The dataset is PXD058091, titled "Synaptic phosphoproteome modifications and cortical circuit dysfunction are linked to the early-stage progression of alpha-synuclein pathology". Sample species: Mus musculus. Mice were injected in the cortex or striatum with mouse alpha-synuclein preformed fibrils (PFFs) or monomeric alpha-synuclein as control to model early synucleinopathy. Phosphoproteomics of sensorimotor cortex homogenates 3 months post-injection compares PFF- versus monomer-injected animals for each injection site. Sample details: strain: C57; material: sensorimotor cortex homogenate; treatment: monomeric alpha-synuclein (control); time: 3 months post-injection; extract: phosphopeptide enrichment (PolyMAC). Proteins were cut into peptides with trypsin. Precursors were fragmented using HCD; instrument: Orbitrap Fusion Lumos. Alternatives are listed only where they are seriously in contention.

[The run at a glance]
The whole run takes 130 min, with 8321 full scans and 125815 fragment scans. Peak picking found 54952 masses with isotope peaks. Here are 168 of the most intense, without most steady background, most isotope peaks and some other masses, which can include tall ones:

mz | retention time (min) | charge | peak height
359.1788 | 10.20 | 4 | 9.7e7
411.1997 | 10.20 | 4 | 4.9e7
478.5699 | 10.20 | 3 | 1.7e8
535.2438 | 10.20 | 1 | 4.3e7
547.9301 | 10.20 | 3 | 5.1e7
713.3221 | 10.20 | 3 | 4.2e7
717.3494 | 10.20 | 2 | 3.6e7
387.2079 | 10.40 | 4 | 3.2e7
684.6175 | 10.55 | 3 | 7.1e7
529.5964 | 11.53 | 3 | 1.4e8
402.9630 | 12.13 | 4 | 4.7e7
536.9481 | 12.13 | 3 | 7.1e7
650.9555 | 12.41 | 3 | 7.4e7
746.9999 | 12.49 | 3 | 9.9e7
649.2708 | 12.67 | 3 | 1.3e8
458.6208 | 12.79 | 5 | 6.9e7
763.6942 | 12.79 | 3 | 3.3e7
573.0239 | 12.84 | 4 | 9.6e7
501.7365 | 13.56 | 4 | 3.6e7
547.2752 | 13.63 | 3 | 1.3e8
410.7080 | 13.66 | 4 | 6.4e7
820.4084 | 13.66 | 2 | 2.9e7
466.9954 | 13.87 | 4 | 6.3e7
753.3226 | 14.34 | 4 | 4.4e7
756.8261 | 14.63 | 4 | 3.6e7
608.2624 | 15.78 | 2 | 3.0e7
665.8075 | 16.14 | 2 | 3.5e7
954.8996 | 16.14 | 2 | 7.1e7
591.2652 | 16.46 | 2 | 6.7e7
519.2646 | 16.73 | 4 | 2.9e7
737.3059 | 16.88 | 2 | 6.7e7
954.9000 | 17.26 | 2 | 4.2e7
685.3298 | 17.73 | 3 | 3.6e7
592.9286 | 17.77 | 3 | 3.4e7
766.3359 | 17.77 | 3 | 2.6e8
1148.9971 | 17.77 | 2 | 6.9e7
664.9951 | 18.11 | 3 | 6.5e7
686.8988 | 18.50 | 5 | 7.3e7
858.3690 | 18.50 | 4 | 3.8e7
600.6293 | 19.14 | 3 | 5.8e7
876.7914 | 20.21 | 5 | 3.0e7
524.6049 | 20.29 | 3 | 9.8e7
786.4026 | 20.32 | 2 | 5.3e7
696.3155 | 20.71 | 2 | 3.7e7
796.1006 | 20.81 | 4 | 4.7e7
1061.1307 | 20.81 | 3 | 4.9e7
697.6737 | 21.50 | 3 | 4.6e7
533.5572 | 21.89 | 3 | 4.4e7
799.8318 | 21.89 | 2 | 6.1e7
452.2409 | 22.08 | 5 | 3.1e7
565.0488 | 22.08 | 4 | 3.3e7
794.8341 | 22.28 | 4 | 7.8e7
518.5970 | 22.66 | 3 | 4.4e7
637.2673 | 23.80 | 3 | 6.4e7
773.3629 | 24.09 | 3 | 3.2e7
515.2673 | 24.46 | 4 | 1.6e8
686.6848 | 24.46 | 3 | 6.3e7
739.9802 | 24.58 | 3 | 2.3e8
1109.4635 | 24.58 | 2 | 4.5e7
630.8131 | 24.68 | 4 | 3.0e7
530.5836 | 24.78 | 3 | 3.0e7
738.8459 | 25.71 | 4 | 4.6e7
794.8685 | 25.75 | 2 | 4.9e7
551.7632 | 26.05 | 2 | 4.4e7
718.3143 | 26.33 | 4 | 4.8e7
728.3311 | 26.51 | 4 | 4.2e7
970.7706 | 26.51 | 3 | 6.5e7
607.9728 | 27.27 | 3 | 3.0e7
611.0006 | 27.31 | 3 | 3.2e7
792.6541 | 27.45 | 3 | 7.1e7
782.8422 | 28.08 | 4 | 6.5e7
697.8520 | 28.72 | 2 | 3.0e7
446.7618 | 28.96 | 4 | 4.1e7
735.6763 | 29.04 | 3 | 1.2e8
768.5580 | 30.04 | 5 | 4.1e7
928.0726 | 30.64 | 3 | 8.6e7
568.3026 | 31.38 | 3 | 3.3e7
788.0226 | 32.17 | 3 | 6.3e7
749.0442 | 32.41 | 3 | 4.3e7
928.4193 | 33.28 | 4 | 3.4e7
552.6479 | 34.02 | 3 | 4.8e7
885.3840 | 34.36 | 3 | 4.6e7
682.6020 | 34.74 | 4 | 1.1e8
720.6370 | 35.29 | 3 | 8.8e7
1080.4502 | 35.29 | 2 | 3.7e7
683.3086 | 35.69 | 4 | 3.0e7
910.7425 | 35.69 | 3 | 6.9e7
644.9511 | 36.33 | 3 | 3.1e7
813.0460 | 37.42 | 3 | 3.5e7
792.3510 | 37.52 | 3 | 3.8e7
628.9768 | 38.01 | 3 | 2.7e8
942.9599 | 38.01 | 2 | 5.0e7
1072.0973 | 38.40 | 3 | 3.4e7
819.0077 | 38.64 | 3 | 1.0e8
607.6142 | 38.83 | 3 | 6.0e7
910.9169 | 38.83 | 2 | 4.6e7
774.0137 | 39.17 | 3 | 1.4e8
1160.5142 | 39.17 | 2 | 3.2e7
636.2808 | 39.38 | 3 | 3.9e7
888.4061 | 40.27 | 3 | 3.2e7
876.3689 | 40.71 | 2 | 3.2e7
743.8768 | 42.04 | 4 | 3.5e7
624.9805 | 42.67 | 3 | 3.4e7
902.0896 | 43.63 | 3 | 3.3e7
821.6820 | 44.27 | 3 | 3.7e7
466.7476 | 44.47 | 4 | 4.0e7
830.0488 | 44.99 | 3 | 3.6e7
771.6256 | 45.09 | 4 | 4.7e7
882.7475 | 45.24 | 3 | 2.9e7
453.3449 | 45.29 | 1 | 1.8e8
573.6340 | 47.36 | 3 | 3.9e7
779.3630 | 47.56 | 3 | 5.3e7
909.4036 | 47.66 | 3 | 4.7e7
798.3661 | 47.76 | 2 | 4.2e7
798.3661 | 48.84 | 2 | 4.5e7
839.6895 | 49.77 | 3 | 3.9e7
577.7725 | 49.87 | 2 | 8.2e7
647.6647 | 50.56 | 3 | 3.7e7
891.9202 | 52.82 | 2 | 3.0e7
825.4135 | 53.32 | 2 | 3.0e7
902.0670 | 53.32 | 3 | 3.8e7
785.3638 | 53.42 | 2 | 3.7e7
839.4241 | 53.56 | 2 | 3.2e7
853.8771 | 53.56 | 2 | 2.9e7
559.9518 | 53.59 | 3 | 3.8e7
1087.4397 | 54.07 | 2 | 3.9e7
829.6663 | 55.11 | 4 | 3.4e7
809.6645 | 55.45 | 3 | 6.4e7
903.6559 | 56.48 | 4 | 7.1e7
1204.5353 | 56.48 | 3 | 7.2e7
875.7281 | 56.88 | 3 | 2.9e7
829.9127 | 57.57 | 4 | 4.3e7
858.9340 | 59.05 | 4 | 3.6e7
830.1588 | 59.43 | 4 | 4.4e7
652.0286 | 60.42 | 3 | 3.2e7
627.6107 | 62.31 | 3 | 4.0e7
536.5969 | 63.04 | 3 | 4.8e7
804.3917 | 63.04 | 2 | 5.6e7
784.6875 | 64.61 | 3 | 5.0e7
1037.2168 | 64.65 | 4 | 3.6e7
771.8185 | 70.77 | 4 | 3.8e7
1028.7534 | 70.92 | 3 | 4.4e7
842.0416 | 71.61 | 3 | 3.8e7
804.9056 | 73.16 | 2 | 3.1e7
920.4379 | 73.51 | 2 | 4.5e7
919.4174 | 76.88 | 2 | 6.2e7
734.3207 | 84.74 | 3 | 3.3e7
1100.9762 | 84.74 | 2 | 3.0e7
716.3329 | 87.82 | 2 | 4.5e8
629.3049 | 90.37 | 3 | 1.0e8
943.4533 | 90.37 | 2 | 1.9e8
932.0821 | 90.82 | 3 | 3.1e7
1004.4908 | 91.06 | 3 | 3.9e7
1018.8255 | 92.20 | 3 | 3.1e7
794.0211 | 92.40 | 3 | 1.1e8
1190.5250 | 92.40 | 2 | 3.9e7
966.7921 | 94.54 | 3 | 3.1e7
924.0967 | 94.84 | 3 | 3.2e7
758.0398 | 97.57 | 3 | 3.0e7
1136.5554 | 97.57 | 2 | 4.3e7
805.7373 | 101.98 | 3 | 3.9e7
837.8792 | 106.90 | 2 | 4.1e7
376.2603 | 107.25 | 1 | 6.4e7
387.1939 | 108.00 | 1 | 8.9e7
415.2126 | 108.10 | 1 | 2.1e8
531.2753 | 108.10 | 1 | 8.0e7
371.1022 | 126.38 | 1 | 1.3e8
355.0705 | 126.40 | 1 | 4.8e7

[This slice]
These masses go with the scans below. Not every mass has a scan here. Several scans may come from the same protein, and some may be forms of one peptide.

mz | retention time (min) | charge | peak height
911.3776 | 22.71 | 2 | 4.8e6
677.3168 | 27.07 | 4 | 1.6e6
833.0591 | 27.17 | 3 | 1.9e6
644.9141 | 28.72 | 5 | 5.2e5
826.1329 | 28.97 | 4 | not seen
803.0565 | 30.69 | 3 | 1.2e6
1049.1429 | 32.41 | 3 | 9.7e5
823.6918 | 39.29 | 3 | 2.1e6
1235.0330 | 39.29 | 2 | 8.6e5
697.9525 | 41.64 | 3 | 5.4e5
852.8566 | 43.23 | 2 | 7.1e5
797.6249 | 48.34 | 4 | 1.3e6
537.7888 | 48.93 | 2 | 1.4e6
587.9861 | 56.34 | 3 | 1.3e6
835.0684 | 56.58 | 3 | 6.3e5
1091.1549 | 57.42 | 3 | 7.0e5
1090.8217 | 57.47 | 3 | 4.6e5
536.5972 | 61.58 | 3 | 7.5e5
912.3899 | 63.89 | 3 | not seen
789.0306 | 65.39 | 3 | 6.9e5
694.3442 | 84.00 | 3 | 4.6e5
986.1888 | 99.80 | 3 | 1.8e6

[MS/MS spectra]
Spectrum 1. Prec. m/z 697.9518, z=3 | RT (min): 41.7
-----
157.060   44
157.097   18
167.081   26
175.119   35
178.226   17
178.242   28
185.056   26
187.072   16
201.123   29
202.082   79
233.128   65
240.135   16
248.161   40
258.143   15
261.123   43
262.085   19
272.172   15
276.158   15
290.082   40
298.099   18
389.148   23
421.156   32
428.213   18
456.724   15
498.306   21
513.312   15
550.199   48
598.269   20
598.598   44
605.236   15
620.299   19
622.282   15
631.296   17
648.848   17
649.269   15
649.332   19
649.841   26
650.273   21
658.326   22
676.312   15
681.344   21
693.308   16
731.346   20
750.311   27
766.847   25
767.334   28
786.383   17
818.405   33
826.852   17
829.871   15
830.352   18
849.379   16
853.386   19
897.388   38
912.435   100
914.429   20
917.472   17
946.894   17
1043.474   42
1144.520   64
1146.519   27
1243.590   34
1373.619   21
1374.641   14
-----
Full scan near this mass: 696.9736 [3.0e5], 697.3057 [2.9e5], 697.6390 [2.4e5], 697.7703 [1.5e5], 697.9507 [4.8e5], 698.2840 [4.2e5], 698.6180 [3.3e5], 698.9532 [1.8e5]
Explained peaks:
248.16  y2 +TK
498.31  y4 +HI
658.33  y5 +C[Carbamidomethyl]
786.38  y6 +Q
202.08  b2 +SN
428.21  y7-H3PO4 2+
912.44  y8-H3PO4
456.72  y8-H3PO4 2+
1043.47  y9-H3PO4
1144.52  y10-H3PO4
1243.59  y11-H3PO4
766.85  y13-H3PO4 2+
185.06  b2-NH3
389.15  int C[Carbamidomethyl]EV
421.16  int PYC[Carbamidomethyl]
550.20  int PYC[Carbamidomethyl]E
649.27  int PYC[Carbamidomethyl]EV
750.31  int PYC[Carbamidomethyl]EVT
Likeliest peptide: SNPYC[Carbamidomethyl]EVTMGS[Phospho]QC[Carbamidomethyl]HITK
Estimated confidence: almost certain
Next best: n/a

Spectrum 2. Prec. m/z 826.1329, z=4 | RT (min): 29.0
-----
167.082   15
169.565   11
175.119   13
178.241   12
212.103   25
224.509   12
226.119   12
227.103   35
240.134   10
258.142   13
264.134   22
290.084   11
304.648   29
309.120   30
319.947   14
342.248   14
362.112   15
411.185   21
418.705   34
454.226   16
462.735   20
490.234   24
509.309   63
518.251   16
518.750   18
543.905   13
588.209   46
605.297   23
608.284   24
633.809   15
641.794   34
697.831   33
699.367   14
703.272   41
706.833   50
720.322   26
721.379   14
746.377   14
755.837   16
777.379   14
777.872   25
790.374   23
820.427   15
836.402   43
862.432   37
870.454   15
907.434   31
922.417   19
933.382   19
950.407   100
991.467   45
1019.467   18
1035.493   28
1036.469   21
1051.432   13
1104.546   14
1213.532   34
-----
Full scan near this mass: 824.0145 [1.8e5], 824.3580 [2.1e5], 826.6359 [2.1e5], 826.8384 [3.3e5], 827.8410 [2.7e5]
Explained peaks:
509.31  y5
608.28  b5
304.65  b5 2+
721.38  b6 +I
836.40  b7 +D
418.71  b7 2+
907.43  b8 +A
454.23  b8 2+
1035.49  b9 +Q
518.25  b9 2+
697.83  b13 2+
755.84  y14-NH3 2+
922.42  b18-NH3 2+
362.11  int S[Phospho]PP
518.75  b9 2+ M+1
Likeliest peptide: REHANIDAQSGSQAPNPSTTIS[Phospho]PGKS[Phospho]PPPAK isolated at M+1
Estimated confidence: less likely
Next best: REHANIDAQSGSQAPNPS[Phospho]TTIS[Phospho]PGKSPPPAK isolated at M+1 (less likely); REHANIDAQSGSQAPNPS[Phospho]TTISPGKS[Phospho]PPPAK isolated at M+1 (less likely)

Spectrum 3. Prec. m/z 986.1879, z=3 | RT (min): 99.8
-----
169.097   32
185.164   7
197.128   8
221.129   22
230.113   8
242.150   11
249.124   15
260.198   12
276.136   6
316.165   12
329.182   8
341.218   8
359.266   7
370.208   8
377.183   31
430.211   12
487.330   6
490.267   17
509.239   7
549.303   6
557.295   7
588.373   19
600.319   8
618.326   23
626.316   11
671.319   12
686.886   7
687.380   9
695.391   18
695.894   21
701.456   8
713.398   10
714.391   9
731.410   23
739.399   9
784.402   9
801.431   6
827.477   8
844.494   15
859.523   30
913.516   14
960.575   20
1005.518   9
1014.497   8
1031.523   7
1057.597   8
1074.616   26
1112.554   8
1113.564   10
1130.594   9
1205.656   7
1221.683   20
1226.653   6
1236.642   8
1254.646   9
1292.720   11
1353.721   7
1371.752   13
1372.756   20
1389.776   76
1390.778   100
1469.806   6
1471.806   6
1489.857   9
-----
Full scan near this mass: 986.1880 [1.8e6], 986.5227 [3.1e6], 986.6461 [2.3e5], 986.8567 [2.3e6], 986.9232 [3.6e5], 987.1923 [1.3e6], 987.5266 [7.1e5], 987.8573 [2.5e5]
Explained peaks:
260.20  y2 +IK
359.27  y3 +V
487.33  y4 +Q
588.37  y5 +T
701.46  y6 +I
859.52  y8 +GT
960.58  y9 +T
1074.62  y10 +N
1221.68  y11 +F
1292.72  y12 +A
1389.78  y13 +P
695.39  y13 2+
249.12  b2 +TF
377.18  b3 +Q
490.27  b4 +L
618.33  b5 +Q
731.41  b6 +L
844.49  b7 +L
1057.60  y10-NH3
1372.76  y13-NH3
1471.81  y14-NH3
600.32  b5-H2O
713.40  b6-H2O
913.52  b8-H3PO4
1469.81  b14-H3PO4
221.13  a2
169.10  int PA
197.13  int VP
230.11  int TQ
242.15  int QL
276.14  int FQ
316.17  int PAF
329.18  int TQV
341.22  int QVI
370.21  int QLQ
430.21  int PAFN
557.30  int PSSSVV
695.89  y13 2+ M+1
1390.78  y13 M+1
Likeliest peptide: TFQLQLLS[Phospho]PSSSVVPAFNTGTITQVIK
Estimated confidence: about even
Next best: TFQLQLLSPS[Phospho]SSVVPAFNTGTITQVIK (less likely); TFQLQLLSPSSS[Phospho]VVPAFNTGTITQVIK (less likely); TFQLQLLSPSS[Phospho]SVVPAFNTGTITQVIK (less likely)

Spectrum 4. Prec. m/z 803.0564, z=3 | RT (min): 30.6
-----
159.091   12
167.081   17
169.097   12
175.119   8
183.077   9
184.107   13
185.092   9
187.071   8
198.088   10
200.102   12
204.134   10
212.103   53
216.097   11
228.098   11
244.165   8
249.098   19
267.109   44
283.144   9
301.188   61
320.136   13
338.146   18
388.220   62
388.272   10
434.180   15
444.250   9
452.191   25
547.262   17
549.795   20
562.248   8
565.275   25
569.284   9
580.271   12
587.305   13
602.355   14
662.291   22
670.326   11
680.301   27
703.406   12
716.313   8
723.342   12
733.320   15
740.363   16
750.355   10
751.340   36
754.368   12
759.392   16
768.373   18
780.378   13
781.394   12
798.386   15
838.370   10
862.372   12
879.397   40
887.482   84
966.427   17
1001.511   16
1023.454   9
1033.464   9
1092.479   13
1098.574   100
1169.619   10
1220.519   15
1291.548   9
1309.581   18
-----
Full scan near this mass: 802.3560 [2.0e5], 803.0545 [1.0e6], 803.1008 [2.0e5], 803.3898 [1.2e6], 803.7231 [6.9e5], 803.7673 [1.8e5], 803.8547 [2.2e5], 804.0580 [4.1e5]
Explained peaks:
204.13  y2 +GK
301.19  y3 +P
388.22  y4 +S
602.36  y6 +TI
703.41  y7 +T
887.48  y9 +PS
444.25  y9 2+
1098.57  y11 +PN
549.80  y11 2+
1169.62  y12 +A
267.11  b2 +EH
338.15  b3 +A
452.19  b4 +N
565.28  b5 +I
283.14  b5 2+
680.30  b6 +D
751.34  b7 +A
879.40  b8 +Q
966.43  b9 +S
1023.45  b10 +G
1309.58  b13 +SQA
249.10  b2-H2O
320.14  b3-H2O
434.18  b4-H2O
547.26  b5-H2O
662.29  b6-H2O
733.32  b7-H2O
862.37  b8-NH3
1092.48  b11-H2O
1220.52  b12-H2O
723.34  a7
167.08  int PS-H2O
169.10  int AP
184.11  int PN-CO
185.09  int PS
187.07  int DA
198.09  int QS-H2O
200.10  int AQ
212.10  int PN
216.10  int QS
587.31  int PSTTIS
Likeliest peptide: EHANIDAQSGSQAPNPSTTISPGK
Estimated confidence: almost certain
Next best: n/a

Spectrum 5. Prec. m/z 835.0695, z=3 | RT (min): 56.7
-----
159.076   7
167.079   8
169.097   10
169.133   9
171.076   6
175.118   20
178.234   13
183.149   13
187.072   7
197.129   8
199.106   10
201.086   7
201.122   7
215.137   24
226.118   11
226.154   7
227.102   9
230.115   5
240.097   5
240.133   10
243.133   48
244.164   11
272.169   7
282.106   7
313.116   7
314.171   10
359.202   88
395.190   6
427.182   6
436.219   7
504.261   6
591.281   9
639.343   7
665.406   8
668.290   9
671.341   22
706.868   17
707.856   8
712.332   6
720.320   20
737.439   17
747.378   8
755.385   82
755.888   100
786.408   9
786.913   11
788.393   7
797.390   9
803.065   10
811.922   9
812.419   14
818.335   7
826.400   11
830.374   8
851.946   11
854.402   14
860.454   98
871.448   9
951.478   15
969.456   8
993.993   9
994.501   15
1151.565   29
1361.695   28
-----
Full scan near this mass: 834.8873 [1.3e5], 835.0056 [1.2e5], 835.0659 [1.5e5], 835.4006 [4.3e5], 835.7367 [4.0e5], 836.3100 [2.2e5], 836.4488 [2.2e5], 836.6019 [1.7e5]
Explained peaks:
175.12  y1 +R
359.20  y3 +PS
436.22  y8 2+
671.34  y14 2+
706.87  y15 2+ +A
755.39  y16 2+ +P
811.92  y17 2+ +L
860.45  y18 2+ +P
243.13  b2 +LE
314.17  b3 +A
854.40  y8-NH3
851.95  y18-NH3 2+
215.14  a2
169.10  int PA
201.09  int EA
226.12  int PAG
755.89  y16 2+ M+1
812.42  y17 2+ M+1
Likeliest peptide: LEAS[Phospho]TSDPLPAGGGSVLPGSRDPSR
Estimated confidence: about even
Next best: LEASTS[Phospho]DPLPAGGGSVLPGSRDPSR (less likely); LEAST[Phospho]SDPLPAGGGSVLPGSRDPSR (less likely)

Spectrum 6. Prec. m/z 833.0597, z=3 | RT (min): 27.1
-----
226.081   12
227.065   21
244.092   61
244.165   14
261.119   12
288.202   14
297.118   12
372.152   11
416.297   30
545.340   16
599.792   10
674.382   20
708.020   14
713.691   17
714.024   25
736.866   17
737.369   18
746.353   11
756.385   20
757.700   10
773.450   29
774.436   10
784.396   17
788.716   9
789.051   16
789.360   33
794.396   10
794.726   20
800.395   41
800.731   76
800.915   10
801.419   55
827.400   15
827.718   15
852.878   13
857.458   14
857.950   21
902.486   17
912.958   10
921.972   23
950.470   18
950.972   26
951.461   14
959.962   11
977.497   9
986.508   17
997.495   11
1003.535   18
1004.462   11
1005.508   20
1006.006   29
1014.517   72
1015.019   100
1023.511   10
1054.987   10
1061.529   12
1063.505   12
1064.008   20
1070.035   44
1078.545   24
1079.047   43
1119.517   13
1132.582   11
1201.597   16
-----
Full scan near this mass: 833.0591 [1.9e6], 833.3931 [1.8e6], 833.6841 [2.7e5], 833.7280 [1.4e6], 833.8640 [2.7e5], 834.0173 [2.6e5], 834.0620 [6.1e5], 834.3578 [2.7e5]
Explained peaks:
1063.51  y19 2+
244.09  b2 +DQ
372.15  b3 +Q
599.79  b10 2+
737.37  y7-NH3
1054.99  y19-NH3 2+
226.08  b2-H2O
227.07  b2-NH3
827.40  precursor-NH3 3+
1064.01  y19 2+ M+1
Likeliest peptide: DQQEQNRNGKTDTNNPGPEINK
Estimated confidence: about even
Next best: n/a

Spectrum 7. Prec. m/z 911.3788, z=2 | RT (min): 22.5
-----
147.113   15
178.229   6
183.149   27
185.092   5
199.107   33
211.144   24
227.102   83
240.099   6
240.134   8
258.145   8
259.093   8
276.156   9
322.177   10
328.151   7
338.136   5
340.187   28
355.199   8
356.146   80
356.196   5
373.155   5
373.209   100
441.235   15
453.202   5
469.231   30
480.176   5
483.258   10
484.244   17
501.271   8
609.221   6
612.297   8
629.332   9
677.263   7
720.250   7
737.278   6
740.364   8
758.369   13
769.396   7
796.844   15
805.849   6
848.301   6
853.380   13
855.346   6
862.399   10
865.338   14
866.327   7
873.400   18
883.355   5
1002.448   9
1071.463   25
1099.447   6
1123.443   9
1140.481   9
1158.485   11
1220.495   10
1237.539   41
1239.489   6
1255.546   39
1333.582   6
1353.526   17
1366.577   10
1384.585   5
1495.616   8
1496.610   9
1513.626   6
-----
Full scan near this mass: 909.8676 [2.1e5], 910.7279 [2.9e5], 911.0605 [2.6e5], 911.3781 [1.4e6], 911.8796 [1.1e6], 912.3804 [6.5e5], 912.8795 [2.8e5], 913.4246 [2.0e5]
Explained peaks:
147.11  y1 +K
276.16  y2 +E
373.21  y3 +P
501.27  y4 +Q
629.33  y5 +Q
758.37  y6 +E
873.40  y7 +D
1002.45  y8 +E
1353.53  y11 +PSS[Phospho]
677.26  y11 2+
211.14  b2 +LP
340.19  b3 +E
469.23  b4 +E
258.15  y2-H2O
355.20  y3-H2O
483.26  y4-H2O
484.24  y4-NH3
612.30  y5-NH3
740.36  y6-H2O
1071.46  y9-H3PO4
1158.49  y10-H3PO4
1255.55  y11-H3PO4
1384.59  y12-H3PO4
1513.63  y13-H3PO4
805.85  y14-H3PO4 2+
322.18  b3-H2O
183.15  a2
441.24  a4
862.40  precursor-H3PO4 2+
185.09  int PS
199.11  int PE-CO
227.10  int PE
259.09  int EE
338.14  int PEE-H2O
356.15  int PEE
453.20  int PEEP
Likeliest peptide: LPEEPSS[Phospho]EDEQQPEK
Estimated confidence: more likely than not
Next best: LPEEPS[Phospho]SEDEQQPEK (less likely)

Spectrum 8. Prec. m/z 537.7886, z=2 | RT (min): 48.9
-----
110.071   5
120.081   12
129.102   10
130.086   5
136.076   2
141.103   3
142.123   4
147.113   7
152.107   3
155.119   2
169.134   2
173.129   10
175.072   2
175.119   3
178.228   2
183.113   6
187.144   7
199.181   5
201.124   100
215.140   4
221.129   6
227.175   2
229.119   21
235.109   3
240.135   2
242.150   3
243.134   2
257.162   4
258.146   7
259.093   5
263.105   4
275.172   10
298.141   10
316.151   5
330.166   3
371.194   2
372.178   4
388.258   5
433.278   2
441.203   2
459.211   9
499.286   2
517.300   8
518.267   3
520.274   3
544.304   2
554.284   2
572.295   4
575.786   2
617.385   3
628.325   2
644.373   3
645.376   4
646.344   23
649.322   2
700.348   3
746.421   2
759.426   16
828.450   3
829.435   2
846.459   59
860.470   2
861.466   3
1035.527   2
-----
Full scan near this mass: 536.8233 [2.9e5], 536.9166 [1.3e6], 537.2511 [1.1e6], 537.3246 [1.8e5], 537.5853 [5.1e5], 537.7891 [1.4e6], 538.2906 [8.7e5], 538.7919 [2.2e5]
Explained peaks:
147.11  y1 +K
275.17  y2 +Q
388.26  y3 +I
517.30  y4 +E
646.34  y5 +E
759.43  y6 +L
846.46  y7 +S
229.12  b2 +DL
316.15  b3 +S
129.10  y1-H2O
130.09  y1-NH3
257.16  y2-H2O
258.15  y2-NH3
499.29  y4-H2O
828.45  y7-H2O
829.44  y7-NH3
298.14  b3-H2O
201.12  a2
215.14  int LE-CO
242.15  int IQ
243.13  int LE
259.09  int EE
330.17  int SLE
371.19  int EIQ
372.18  int LEE
459.21  int SLEE
Likeliest peptide: DLSLEEIQK
Estimated confidence: almost certain
Next best: n/a

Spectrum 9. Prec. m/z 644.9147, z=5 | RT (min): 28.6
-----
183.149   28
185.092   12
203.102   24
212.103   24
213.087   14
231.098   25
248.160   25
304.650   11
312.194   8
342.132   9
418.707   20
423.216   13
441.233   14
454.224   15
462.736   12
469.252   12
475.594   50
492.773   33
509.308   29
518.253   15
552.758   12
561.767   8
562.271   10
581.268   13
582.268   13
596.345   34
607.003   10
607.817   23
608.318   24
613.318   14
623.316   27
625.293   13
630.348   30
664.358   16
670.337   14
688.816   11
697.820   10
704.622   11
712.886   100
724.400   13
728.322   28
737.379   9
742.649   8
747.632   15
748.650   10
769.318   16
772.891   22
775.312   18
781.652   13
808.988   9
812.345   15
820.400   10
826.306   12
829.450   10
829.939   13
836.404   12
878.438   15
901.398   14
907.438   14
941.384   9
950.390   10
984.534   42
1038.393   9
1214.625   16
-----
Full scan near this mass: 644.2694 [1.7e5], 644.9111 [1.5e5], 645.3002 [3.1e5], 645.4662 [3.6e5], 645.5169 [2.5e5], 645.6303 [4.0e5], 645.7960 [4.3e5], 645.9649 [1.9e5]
Explained peaks:
509.31  y5
596.35  y6 +S
772.89  y15 2+
878.44  y17 2+ +PN
423.22  b3 +REH
304.65  b5 2+ +AN
836.40  b7 +ID
418.71  b7 2+
907.44  b8 +A
454.22  b8 2+
518.25  b9 2+ +Q
561.77  b10 2+ +S
697.82  b13 2+ +GSQ
829.45  y17-H3PO4 2+
203.10  b3-H2O 2+
552.76  b10-H2O 2+
581.27  b11-H2O 2+
688.82  b13-H2O 2+
562.27  b10 2+ M+1
Likeliest peptide: REHANIDAQSGSQAPNPSTTIS[Phospho]PGKSPPPAK
Estimated confidence: about even
Next best: REHANIDAQSGSQAPNPSTT[Phospho]ISPGKSPPPAK (less likely); REHANIDAQSGSQAPNPSTTISPGKS[Phospho]PPPAK (less likely); REHANIDAQSGSQAPNPS[Phospho]TTISPGKSPPPAK (less likely)

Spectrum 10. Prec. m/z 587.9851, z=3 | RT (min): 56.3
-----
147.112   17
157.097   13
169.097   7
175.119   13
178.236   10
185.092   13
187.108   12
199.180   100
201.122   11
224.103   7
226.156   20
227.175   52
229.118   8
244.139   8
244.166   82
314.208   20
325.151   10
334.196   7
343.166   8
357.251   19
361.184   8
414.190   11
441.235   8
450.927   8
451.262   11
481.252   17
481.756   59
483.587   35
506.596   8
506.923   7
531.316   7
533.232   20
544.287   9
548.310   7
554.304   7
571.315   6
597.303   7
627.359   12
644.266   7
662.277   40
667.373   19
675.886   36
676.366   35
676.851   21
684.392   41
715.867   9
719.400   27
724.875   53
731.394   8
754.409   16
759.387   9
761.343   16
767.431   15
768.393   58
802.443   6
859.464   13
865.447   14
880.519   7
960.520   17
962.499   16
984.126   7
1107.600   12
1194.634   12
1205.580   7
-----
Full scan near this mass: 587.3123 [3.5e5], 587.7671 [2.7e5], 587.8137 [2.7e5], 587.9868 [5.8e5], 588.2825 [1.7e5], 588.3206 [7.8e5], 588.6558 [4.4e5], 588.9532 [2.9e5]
Explained peaks:
147.11  y1 +K
244.17  y2 +P
357.25  y3 +L
684.39  y6 +PTE
597.30  y10 2+
724.88  y13 2+ +PGT
483.59  y13 3+
768.39  y14 2+ +S
227.18  b2 +LL
314.21  b3 +S
226.16  y2-H2O
667.37  y6-NH3
627.36  y12-H3PO4 2+
675.89  y13-H3PO4 2+
715.87  y13-H2O 2+
719.40  y14-H3PO4 2+
759.39  y14-H2O 2+
767.43  b8-NH3
880.52  b9-NH3
199.18  a2
157.10  int SP-CO
185.09  int SP
201.12  int LS
441.24  int PTEL
Likeliest peptide: LLSPGTSKIT[Phospho]PTELPK
Estimated confidence: highly likely
Next best: n/a

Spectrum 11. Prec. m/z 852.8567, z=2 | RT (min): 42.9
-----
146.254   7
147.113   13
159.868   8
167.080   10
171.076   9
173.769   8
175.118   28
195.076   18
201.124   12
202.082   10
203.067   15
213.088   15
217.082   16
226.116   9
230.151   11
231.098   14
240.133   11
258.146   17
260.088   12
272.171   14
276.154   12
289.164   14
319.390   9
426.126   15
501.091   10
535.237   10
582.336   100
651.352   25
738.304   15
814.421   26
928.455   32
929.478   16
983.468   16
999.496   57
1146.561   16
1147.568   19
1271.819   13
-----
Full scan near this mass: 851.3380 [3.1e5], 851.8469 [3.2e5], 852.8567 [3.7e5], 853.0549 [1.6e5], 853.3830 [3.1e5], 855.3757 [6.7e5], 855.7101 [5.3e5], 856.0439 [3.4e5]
Explained peaks:
175.12  y1 +R
289.16  y2 +N
582.34  y5 +PPV
203.07  b2 +SD
260.09  b3 +G
651.35  y6-H3PO4
814.42  y7-H3PO4
928.46  y8-H3PO4
999.50  y9-H3PO4
1146.56  y10-H3PO4
202.08  int SN
1147.57  y10-H3PO4 M+1
Likeliest peptide: SDGSNFANYS[Phospho]PPVNR
Estimated confidence: almost certain
Next best: n/a

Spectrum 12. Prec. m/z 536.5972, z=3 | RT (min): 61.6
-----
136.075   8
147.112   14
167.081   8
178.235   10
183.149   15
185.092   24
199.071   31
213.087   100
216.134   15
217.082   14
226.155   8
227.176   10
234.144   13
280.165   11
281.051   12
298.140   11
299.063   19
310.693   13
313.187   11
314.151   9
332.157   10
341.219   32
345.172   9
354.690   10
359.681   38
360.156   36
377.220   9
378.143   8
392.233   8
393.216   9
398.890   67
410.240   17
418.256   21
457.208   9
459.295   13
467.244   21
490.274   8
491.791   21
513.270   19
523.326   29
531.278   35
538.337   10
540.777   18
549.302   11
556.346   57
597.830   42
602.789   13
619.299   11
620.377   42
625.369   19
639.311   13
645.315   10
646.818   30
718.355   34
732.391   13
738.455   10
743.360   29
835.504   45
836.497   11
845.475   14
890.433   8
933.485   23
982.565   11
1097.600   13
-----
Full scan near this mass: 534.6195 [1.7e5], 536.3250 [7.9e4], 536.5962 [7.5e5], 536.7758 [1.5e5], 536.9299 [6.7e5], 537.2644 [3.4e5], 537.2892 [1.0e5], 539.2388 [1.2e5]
Explained peaks:
147.11  y1 +K
341.22  y3 +PP
718.36  y6 +PLS[Phospho]
359.68  y6 2+
216.13  b2 +SK
345.17  b3 +E
531.28  b5 +SV
743.36  b7 +PD
890.43  b8 +F
226.16  y2-H2O
410.24  y4-H3PO4
523.33  y5-H3PO4
620.38  y6-H3PO4
310.69  y6-H3PO4 2+
490.27  y9-H3PO4 2+
513.27  b5-H2O
360.16  int PDF
378.14  int PLS[Phospho]
457.21  int PDFP
Likeliest peptide: SKESVPDFPLS[Phospho]PPK
Estimated confidence: almost certain
Next best: n/a

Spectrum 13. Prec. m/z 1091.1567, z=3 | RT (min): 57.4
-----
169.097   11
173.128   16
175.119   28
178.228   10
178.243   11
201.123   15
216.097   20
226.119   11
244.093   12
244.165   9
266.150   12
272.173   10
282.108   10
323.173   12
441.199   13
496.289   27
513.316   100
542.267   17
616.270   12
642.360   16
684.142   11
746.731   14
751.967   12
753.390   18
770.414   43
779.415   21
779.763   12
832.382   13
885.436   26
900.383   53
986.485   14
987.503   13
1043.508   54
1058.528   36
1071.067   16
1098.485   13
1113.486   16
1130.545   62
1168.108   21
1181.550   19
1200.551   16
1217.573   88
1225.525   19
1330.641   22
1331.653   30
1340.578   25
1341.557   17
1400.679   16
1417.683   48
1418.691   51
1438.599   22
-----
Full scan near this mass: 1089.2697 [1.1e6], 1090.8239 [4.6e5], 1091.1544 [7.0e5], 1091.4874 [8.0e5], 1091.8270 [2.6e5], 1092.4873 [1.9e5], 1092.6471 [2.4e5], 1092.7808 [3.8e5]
Explained peaks:
175.12  y1 +R
513.32  y4 +PLQ
642.36  y5 +E
770.41  y6 +Q
885.44  y7 +D
986.49  y8 +T
1043.51  y9 +G
1130.55  y10 +S
1217.57  y11 +S
1330.64  y12 +L
1417.68  y13 +S
244.09  b3 +GDA
616.27  b6 +DTR
496.29  y4-NH3
753.39  y6-NH3
1200.55  y11-NH3
1400.68  y13-NH3
900.38  b9-H3PO4
1225.53  b12-H3PO4
1340.58  b13-H3PO4
216.10  a3
173.13  int SL-CO
201.12  int SL
441.20  int PDLD
1331.65  y12 M+1
1418.69  y13 M+1
Likeliest peptide: GDADTRTNS[Phospho]PDLDSQSLSLSSGTDQEPLQR isolated at M+1
Estimated confidence: more likely than not
Next best: GDADTRT[Phospho]NSPDLDSQSLSLSSGTDQEPLQR isolated at M+1 (less likely); GDADT[Phospho]RTNSPDLDSQSLSLSSGTDQEPLQR isolated at M+1 (less likely)

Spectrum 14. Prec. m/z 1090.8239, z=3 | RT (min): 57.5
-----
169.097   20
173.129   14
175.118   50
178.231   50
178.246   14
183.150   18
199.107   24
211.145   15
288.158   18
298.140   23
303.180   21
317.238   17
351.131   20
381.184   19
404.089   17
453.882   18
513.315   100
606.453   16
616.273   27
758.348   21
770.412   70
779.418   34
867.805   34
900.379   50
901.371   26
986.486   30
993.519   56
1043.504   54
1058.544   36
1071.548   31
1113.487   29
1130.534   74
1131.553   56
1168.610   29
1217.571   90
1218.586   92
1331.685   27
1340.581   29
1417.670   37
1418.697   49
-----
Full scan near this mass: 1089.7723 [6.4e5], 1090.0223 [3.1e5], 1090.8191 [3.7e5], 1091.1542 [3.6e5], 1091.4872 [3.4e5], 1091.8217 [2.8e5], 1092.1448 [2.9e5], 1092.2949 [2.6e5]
Explained peaks:
175.12  y1 +R
303.18  y2 +Q
513.32  y4 +PL
770.41  y6 +QE
986.49  y8 +TD
1043.50  y9 +G
1130.53  y10 +S
1217.57  y11 +S
1417.67  y13 +SL
616.27  b6
900.38  b9-H3PO4
1340.58  b13-H3PO4
183.15  int PL-CO
211.15  int PL
Likeliest peptide: GDADTRTNS[Phospho]PDLDSQSLSLSSGTDQEPLQR
Estimated confidence: more likely than not
Next best: GDADTRT[Phospho]NSPDLDSQSLSLSSGTDQEPLQR (less likely); GDADT[Phospho]RTNSPDLDSQSLSLSSGTDQEPLQR (less likely)

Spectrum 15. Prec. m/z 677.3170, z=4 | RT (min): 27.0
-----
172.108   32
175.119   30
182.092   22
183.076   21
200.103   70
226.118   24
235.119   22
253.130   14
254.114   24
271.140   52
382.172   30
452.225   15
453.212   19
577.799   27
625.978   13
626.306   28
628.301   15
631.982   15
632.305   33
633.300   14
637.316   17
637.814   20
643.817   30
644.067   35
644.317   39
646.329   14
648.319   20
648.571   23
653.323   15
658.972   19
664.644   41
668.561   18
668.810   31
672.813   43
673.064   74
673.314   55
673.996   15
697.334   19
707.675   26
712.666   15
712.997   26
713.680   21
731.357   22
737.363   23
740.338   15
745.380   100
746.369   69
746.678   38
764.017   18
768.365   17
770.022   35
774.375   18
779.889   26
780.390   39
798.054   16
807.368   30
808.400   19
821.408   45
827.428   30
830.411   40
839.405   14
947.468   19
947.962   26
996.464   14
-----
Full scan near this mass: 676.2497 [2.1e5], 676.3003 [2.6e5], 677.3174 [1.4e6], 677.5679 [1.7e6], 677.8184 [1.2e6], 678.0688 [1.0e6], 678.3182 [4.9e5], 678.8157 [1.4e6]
Explained peaks:
175.12  y1 +R
827.43  y7
577.80  y11 2+
646.33  y12 2+ +H
745.38  y14 2+ +PT
996.46  y18 2+
664.64  y18 3+
712.67  y20 3+ +GS
770.02  y22 3+ +AT
200.10  b2 +QA
271.14  b3 +A
628.30  b7
637.81  y12-NH3 2+
779.89  y15-H3PO4 2+
830.41  y16-H3PO4 2+
947.47  y18-H3PO4 2+
182.09  b2-H2O
183.08  b2-NH3
253.13  b3-H2O
254.11  b3-NH3
382.17  b4-NH3
452.23  b5-H2O
453.21  b5-NH3
697.33  b8-H2O
172.11  a2
672.81  precursor-H2O 4+
673.06  precursor-NH3 4+
235.12  int PH
673.31  precursor-NH3 4+ M+1
713.00  y20 3+ M+1
780.39  y15-H3PO4 2+ M+1
947.96  y18-H3PO4 2+ M+1
Likeliest peptide: QAAQATGSPHTS[Phospho]PTHGGGRPMPMPVR
Estimated confidence: highly likely
Next best: n/a

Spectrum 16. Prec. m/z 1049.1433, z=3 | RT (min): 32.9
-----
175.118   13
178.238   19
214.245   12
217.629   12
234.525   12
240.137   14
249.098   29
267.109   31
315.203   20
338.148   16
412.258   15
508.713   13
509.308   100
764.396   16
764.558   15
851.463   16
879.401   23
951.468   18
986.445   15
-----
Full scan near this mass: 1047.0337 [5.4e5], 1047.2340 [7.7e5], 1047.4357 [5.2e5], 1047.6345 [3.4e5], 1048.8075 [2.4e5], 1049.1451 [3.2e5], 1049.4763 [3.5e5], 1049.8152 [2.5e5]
Explained peaks: no ion series assigned
Likeliest peptide: unassigned

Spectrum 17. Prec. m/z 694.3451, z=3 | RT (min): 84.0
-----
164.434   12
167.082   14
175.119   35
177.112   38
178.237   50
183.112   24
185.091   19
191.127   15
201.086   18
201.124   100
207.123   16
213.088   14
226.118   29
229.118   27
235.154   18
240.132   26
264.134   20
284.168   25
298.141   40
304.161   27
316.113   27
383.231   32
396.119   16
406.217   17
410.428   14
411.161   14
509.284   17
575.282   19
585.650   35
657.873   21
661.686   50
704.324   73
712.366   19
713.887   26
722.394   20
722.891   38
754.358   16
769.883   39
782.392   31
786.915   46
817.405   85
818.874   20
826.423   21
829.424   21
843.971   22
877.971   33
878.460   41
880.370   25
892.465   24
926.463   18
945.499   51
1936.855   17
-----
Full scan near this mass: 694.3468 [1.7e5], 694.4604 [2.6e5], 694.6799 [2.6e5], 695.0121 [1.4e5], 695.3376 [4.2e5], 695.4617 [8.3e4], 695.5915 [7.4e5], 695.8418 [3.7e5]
Explained peaks:
175.12  y1 +R
304.16  y2 +E
575.28  y5 +AAE
704.32  y6 +E
817.41  y7 +L
945.50  y8 +K
657.87  y11 2+ +IQK
722.39  y12 2+ +E
786.92  y13 2+ +E
229.12  b2 +DL
396.12  b3 +S[Phospho]
880.37  b7
713.89  y12-NH3 2+
877.97  y15-H3PO4 2+
298.14  b3-H3PO4
782.39  b7-H3PO4
201.12  a2
661.69  precursor-H3PO4 3+
201.09  int EA
Likeliest peptide: DLS[Phospho]LEEIQKKLEAAEER
Estimated confidence: almost certain
Next best: n/a

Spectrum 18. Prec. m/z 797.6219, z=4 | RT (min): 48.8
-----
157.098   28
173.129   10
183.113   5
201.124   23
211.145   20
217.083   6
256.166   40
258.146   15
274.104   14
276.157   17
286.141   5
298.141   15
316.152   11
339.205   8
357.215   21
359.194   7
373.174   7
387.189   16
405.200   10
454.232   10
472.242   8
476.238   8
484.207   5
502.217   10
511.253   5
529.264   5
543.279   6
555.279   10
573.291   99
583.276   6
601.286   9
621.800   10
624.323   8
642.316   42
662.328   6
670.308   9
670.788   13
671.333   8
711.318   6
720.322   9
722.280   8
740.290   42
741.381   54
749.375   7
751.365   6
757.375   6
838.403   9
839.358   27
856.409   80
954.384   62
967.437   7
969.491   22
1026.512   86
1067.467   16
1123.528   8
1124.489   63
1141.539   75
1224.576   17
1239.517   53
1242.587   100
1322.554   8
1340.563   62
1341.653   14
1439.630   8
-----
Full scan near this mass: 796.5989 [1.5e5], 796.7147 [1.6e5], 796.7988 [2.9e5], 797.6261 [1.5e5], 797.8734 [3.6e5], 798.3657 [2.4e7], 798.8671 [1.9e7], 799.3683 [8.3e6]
Explained peaks:
856.41  y14 2+
741.38  b8
1026.51  b11 +GVE
1242.59  b13 +SE
1224.58  b13-H2O
286.14  int GVE
298.14  int VES-H2O
316.15  int VES
373.17  int GVES
Likeliest peptide: AGAEEIIGGVESEPHSRPYMAY[Phospho]VNTSSKK
Estimated confidence: less likely
Next best: AGAEEIIGGVESEPHSRPY[Phospho]MAYVNTSSKK (less likely)

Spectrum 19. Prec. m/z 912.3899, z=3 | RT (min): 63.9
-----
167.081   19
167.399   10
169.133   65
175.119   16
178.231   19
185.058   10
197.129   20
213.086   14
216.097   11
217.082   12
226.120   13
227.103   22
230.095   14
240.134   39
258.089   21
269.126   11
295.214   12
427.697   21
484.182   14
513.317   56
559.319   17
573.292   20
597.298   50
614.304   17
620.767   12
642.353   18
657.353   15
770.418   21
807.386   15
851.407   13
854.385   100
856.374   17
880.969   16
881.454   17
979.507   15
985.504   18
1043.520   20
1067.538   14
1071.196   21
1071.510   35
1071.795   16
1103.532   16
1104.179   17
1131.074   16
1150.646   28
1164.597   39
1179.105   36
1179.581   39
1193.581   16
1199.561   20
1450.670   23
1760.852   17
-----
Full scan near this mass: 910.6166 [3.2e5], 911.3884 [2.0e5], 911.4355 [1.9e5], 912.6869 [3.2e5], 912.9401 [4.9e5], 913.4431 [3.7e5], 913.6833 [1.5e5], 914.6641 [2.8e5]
Explained peaks:
175.12  y1 +R
513.32  y4 +PLQ
642.35  y5 +E
770.42  y6 +Q
1043.52  y9 +GTD
216.10  b2 +TN
1199.56  y11-H3PO4
Likeliest peptide: TNS[Phospho]PDLDSQSLSLS[Phospho]SGTDQEPLQR
Estimated confidence: less likely
Next best: TNS[Phospho]PDLDSQSLSLSS[Phospho]GTDQEPLQR (less likely); TNSPDLDSQSLS[Phospho]LSS[Phospho]GTDQEPLQR (less likely); TNSPDLDSQS[Phospho]LSLS[Phospho]SGTDQEPLQR (less likely)

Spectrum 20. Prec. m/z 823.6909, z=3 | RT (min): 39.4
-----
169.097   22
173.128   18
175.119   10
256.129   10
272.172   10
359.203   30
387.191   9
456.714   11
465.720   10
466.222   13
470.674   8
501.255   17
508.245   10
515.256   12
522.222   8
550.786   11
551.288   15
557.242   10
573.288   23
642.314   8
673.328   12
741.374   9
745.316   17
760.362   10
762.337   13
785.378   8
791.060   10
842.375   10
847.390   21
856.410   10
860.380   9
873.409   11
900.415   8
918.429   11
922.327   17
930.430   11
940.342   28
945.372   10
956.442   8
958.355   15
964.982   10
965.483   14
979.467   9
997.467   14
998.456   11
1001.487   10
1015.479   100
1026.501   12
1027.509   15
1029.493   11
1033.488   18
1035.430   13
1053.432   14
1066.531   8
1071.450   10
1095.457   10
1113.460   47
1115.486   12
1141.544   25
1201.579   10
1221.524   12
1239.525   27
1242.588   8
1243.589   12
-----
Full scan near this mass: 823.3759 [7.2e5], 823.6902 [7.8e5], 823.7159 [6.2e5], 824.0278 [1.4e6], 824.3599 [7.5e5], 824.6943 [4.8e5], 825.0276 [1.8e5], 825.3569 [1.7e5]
Explained peaks:
175.12  y1 +R
359.20  y3 +PS
945.37  y9
1113.46  y11 +PA
557.24  y11 2+
387.19  b3 +ETR
958.36  b8
1071.45  b9 +I
900.42  b17 2+
673.33  y7-H3PO4
760.36  y8-H3PO4
847.39  y9-H3PO4
918.43  y10-H3PO4
1015.48  y11-H3PO4
1095.46  y11-H2O
508.25  y11-H3PO4 2+
1201.58  y13-H3PO4
860.38  b8-H3PO4
940.34  b8-H2O
470.67  b8-H2O 2+
1053.43  b9-H2O
1239.53  b11-H2O
169.10  int PA
256.13  int PAS
Likeliest peptide: ETRTSS[Phospho]ESIVSVPASSTSGS[Phospho]PSR
Estimated confidence: less likely
Next best: ETRTS[Phospho]SESIVSVPASSTSGS[Phospho]PSR (less likely); ET[Phospho]RTSSESIVSVPASSTSGS[Phospho]PSR (less likely); ETRT[Phospho]SSESIVSVPASSTSGS[Phospho]PSR (less likely)

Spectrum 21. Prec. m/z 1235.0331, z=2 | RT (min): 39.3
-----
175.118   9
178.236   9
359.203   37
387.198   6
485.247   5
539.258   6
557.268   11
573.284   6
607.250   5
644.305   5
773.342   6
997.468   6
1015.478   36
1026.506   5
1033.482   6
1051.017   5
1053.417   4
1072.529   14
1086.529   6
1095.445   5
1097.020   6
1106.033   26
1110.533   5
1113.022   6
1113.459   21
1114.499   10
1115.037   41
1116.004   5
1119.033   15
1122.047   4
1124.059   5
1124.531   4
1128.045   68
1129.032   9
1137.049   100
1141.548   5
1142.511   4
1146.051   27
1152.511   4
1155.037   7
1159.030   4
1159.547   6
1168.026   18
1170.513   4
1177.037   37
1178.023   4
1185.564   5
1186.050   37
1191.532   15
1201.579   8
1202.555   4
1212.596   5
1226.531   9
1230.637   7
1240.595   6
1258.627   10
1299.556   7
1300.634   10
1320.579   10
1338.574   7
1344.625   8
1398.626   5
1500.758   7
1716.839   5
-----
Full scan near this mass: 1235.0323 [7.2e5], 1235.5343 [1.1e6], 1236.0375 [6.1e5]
Explained peaks:
175.12  y1 +R
359.20  y3 +PS
1113.46  y11
1299.56  y13 +SV
1398.63  y14 +V
387.20  b3 +ETR
1170.51  b10
485.25  y5-H3PO4
1015.48  y11-H3PO4
1095.45  y11-H2O
1201.58  y13-H3PO4
1500.76  y16-H3PO4
1716.84  y18-H3PO4
557.27  b5-H3PO4
644.31  b6-H3PO4
773.34  b7-H3PO4
1053.42  b9-H2O
1072.53  b10-H3PO4
1159.55  b11-H3PO4
1258.63  b12-H3PO4
1142.51  a10
1186.05  precursor-H3PO4 2+
Likeliest peptide: ETRTS[Phospho]SESIVSVPASSTSGS[Phospho]PSR
Estimated confidence: about even
Next best: ETRTSS[Phospho]ESIVSVPASSTSGS[Phospho]PSR (less likely); ETRT[Phospho]SSESIVSVPASSTSGS[Phospho]PSR (less likely)

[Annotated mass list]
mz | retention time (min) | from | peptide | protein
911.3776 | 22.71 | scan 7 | LPEEPSS[Phospho]EDEQQPEK (site uncertain) | Itsn1
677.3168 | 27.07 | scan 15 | QAAQATGSPHTS[Phospho]PTHGGGRPMPMPVR | Dtnb
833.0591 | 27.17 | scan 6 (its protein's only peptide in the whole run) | DQQEQNRNGKTDTNNPGPEINK (uncertain) | Helz, if the peptide is right (rests on one peptide)
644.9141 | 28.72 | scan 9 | REHANIDAQSGSQAPNPSTTIS[Phospho]PGKSPPPAK (site uncertain) | Sirt2
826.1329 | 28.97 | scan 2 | REHANIDAQSGSQAPNPSTTIS[Phospho]PGKS[Phospho]PPPAK isolated at M+1 (only a guess) | Sirt2, if the peptide is right
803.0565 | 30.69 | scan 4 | EHANIDAQSGSQAPNPSTTISPGK | Sirt2
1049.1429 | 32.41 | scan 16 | not assigned | -
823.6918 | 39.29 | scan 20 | ETRTSS[Phospho]ESIVSVPASSTSGS[Phospho]PSR (only a guess) | Ablim2, if the peptide is right
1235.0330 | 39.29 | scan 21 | ETRTS[Phospho]SESIVSVPASSTSGS[Phospho]PSR (site uncertain) | Ablim2
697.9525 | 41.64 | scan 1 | SNPYC[Carbamidomethyl]EVTMGS[Phospho]QC[Carbamidomethyl]HITK | Itsn1
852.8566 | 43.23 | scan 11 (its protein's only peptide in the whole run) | SDGSNFANYS[Phospho]PPVNR | Stambpl1 (rests on one peptide)
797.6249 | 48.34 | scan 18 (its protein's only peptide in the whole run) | AGAEEIIGGVESEPHSRPYMAY[Phospho]VNTSSKK (only a guess) | Mcpt9, if the peptide is right (rests on one peptide)
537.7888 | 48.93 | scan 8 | DLSLEEIQK | Stmn1 (or a close relative)
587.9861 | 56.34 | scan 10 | LLSPGTSKIT[Phospho]PTELPK | Itsn1
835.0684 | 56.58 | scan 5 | LEAS[Phospho]TSDPLPAGGGSVLPGSRDPSR (site uncertain) | Psd
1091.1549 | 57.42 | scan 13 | GDADTRTNS[Phospho]PDLDSQSLSLSSGTDQEPLQR isolated at M+1 (site uncertain) | Ablim2
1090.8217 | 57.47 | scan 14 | GDADTRTNS[Phospho]PDLDSQSLSLSSGTDQEPLQR (site uncertain) | Ablim2
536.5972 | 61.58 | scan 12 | SKESVPDFPLS[Phospho]PPK | Stmn1
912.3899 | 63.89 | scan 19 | TNS[Phospho]PDLDSQSLSLS[Phospho]SGTDQEPLQR (only a guess) | Ablim2, if the peptide is right
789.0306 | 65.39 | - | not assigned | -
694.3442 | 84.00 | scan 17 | DLS[Phospho]LEEIQKKLEAAEER | Stmn1 (or a close relative)
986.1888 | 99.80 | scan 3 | TFQLQLLS[Phospho]PSSSVVPAFNTGTITQVIK (site uncertain) | Ap1g1

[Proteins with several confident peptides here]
- Scans 1, 7 and 10: 3 peptides of Intersectin-1 (Itsn1, Q9Z0R4). These scans cover residues 329-343, 1128-1143 and 1610-1626 of its 1714 residues.
- Scans 4 and 9: 2 peptides of NAD-dependent protein deacetylase sirtuin-2 (Sirt2, Q8VDQ8). These scans cover residues 347-377 of its 389 residues. Scan 2 may belong here too.
- Scans 8, 12 and 17: 3 peptides of Stathmin (Stmn1, P54227). These scans cover residues 28-41 and 44-60 of its 149 residues. 2 of the peptides could also come from a close relative.
- Scans 13, 14 and 21: 2 peptides of Actin-binding LIM protein 2 (Ablim2, Q8BL65). These scans cover residues 275-297 and 469-498 of its 612 residues. Scans 19 and 20 may belong here too.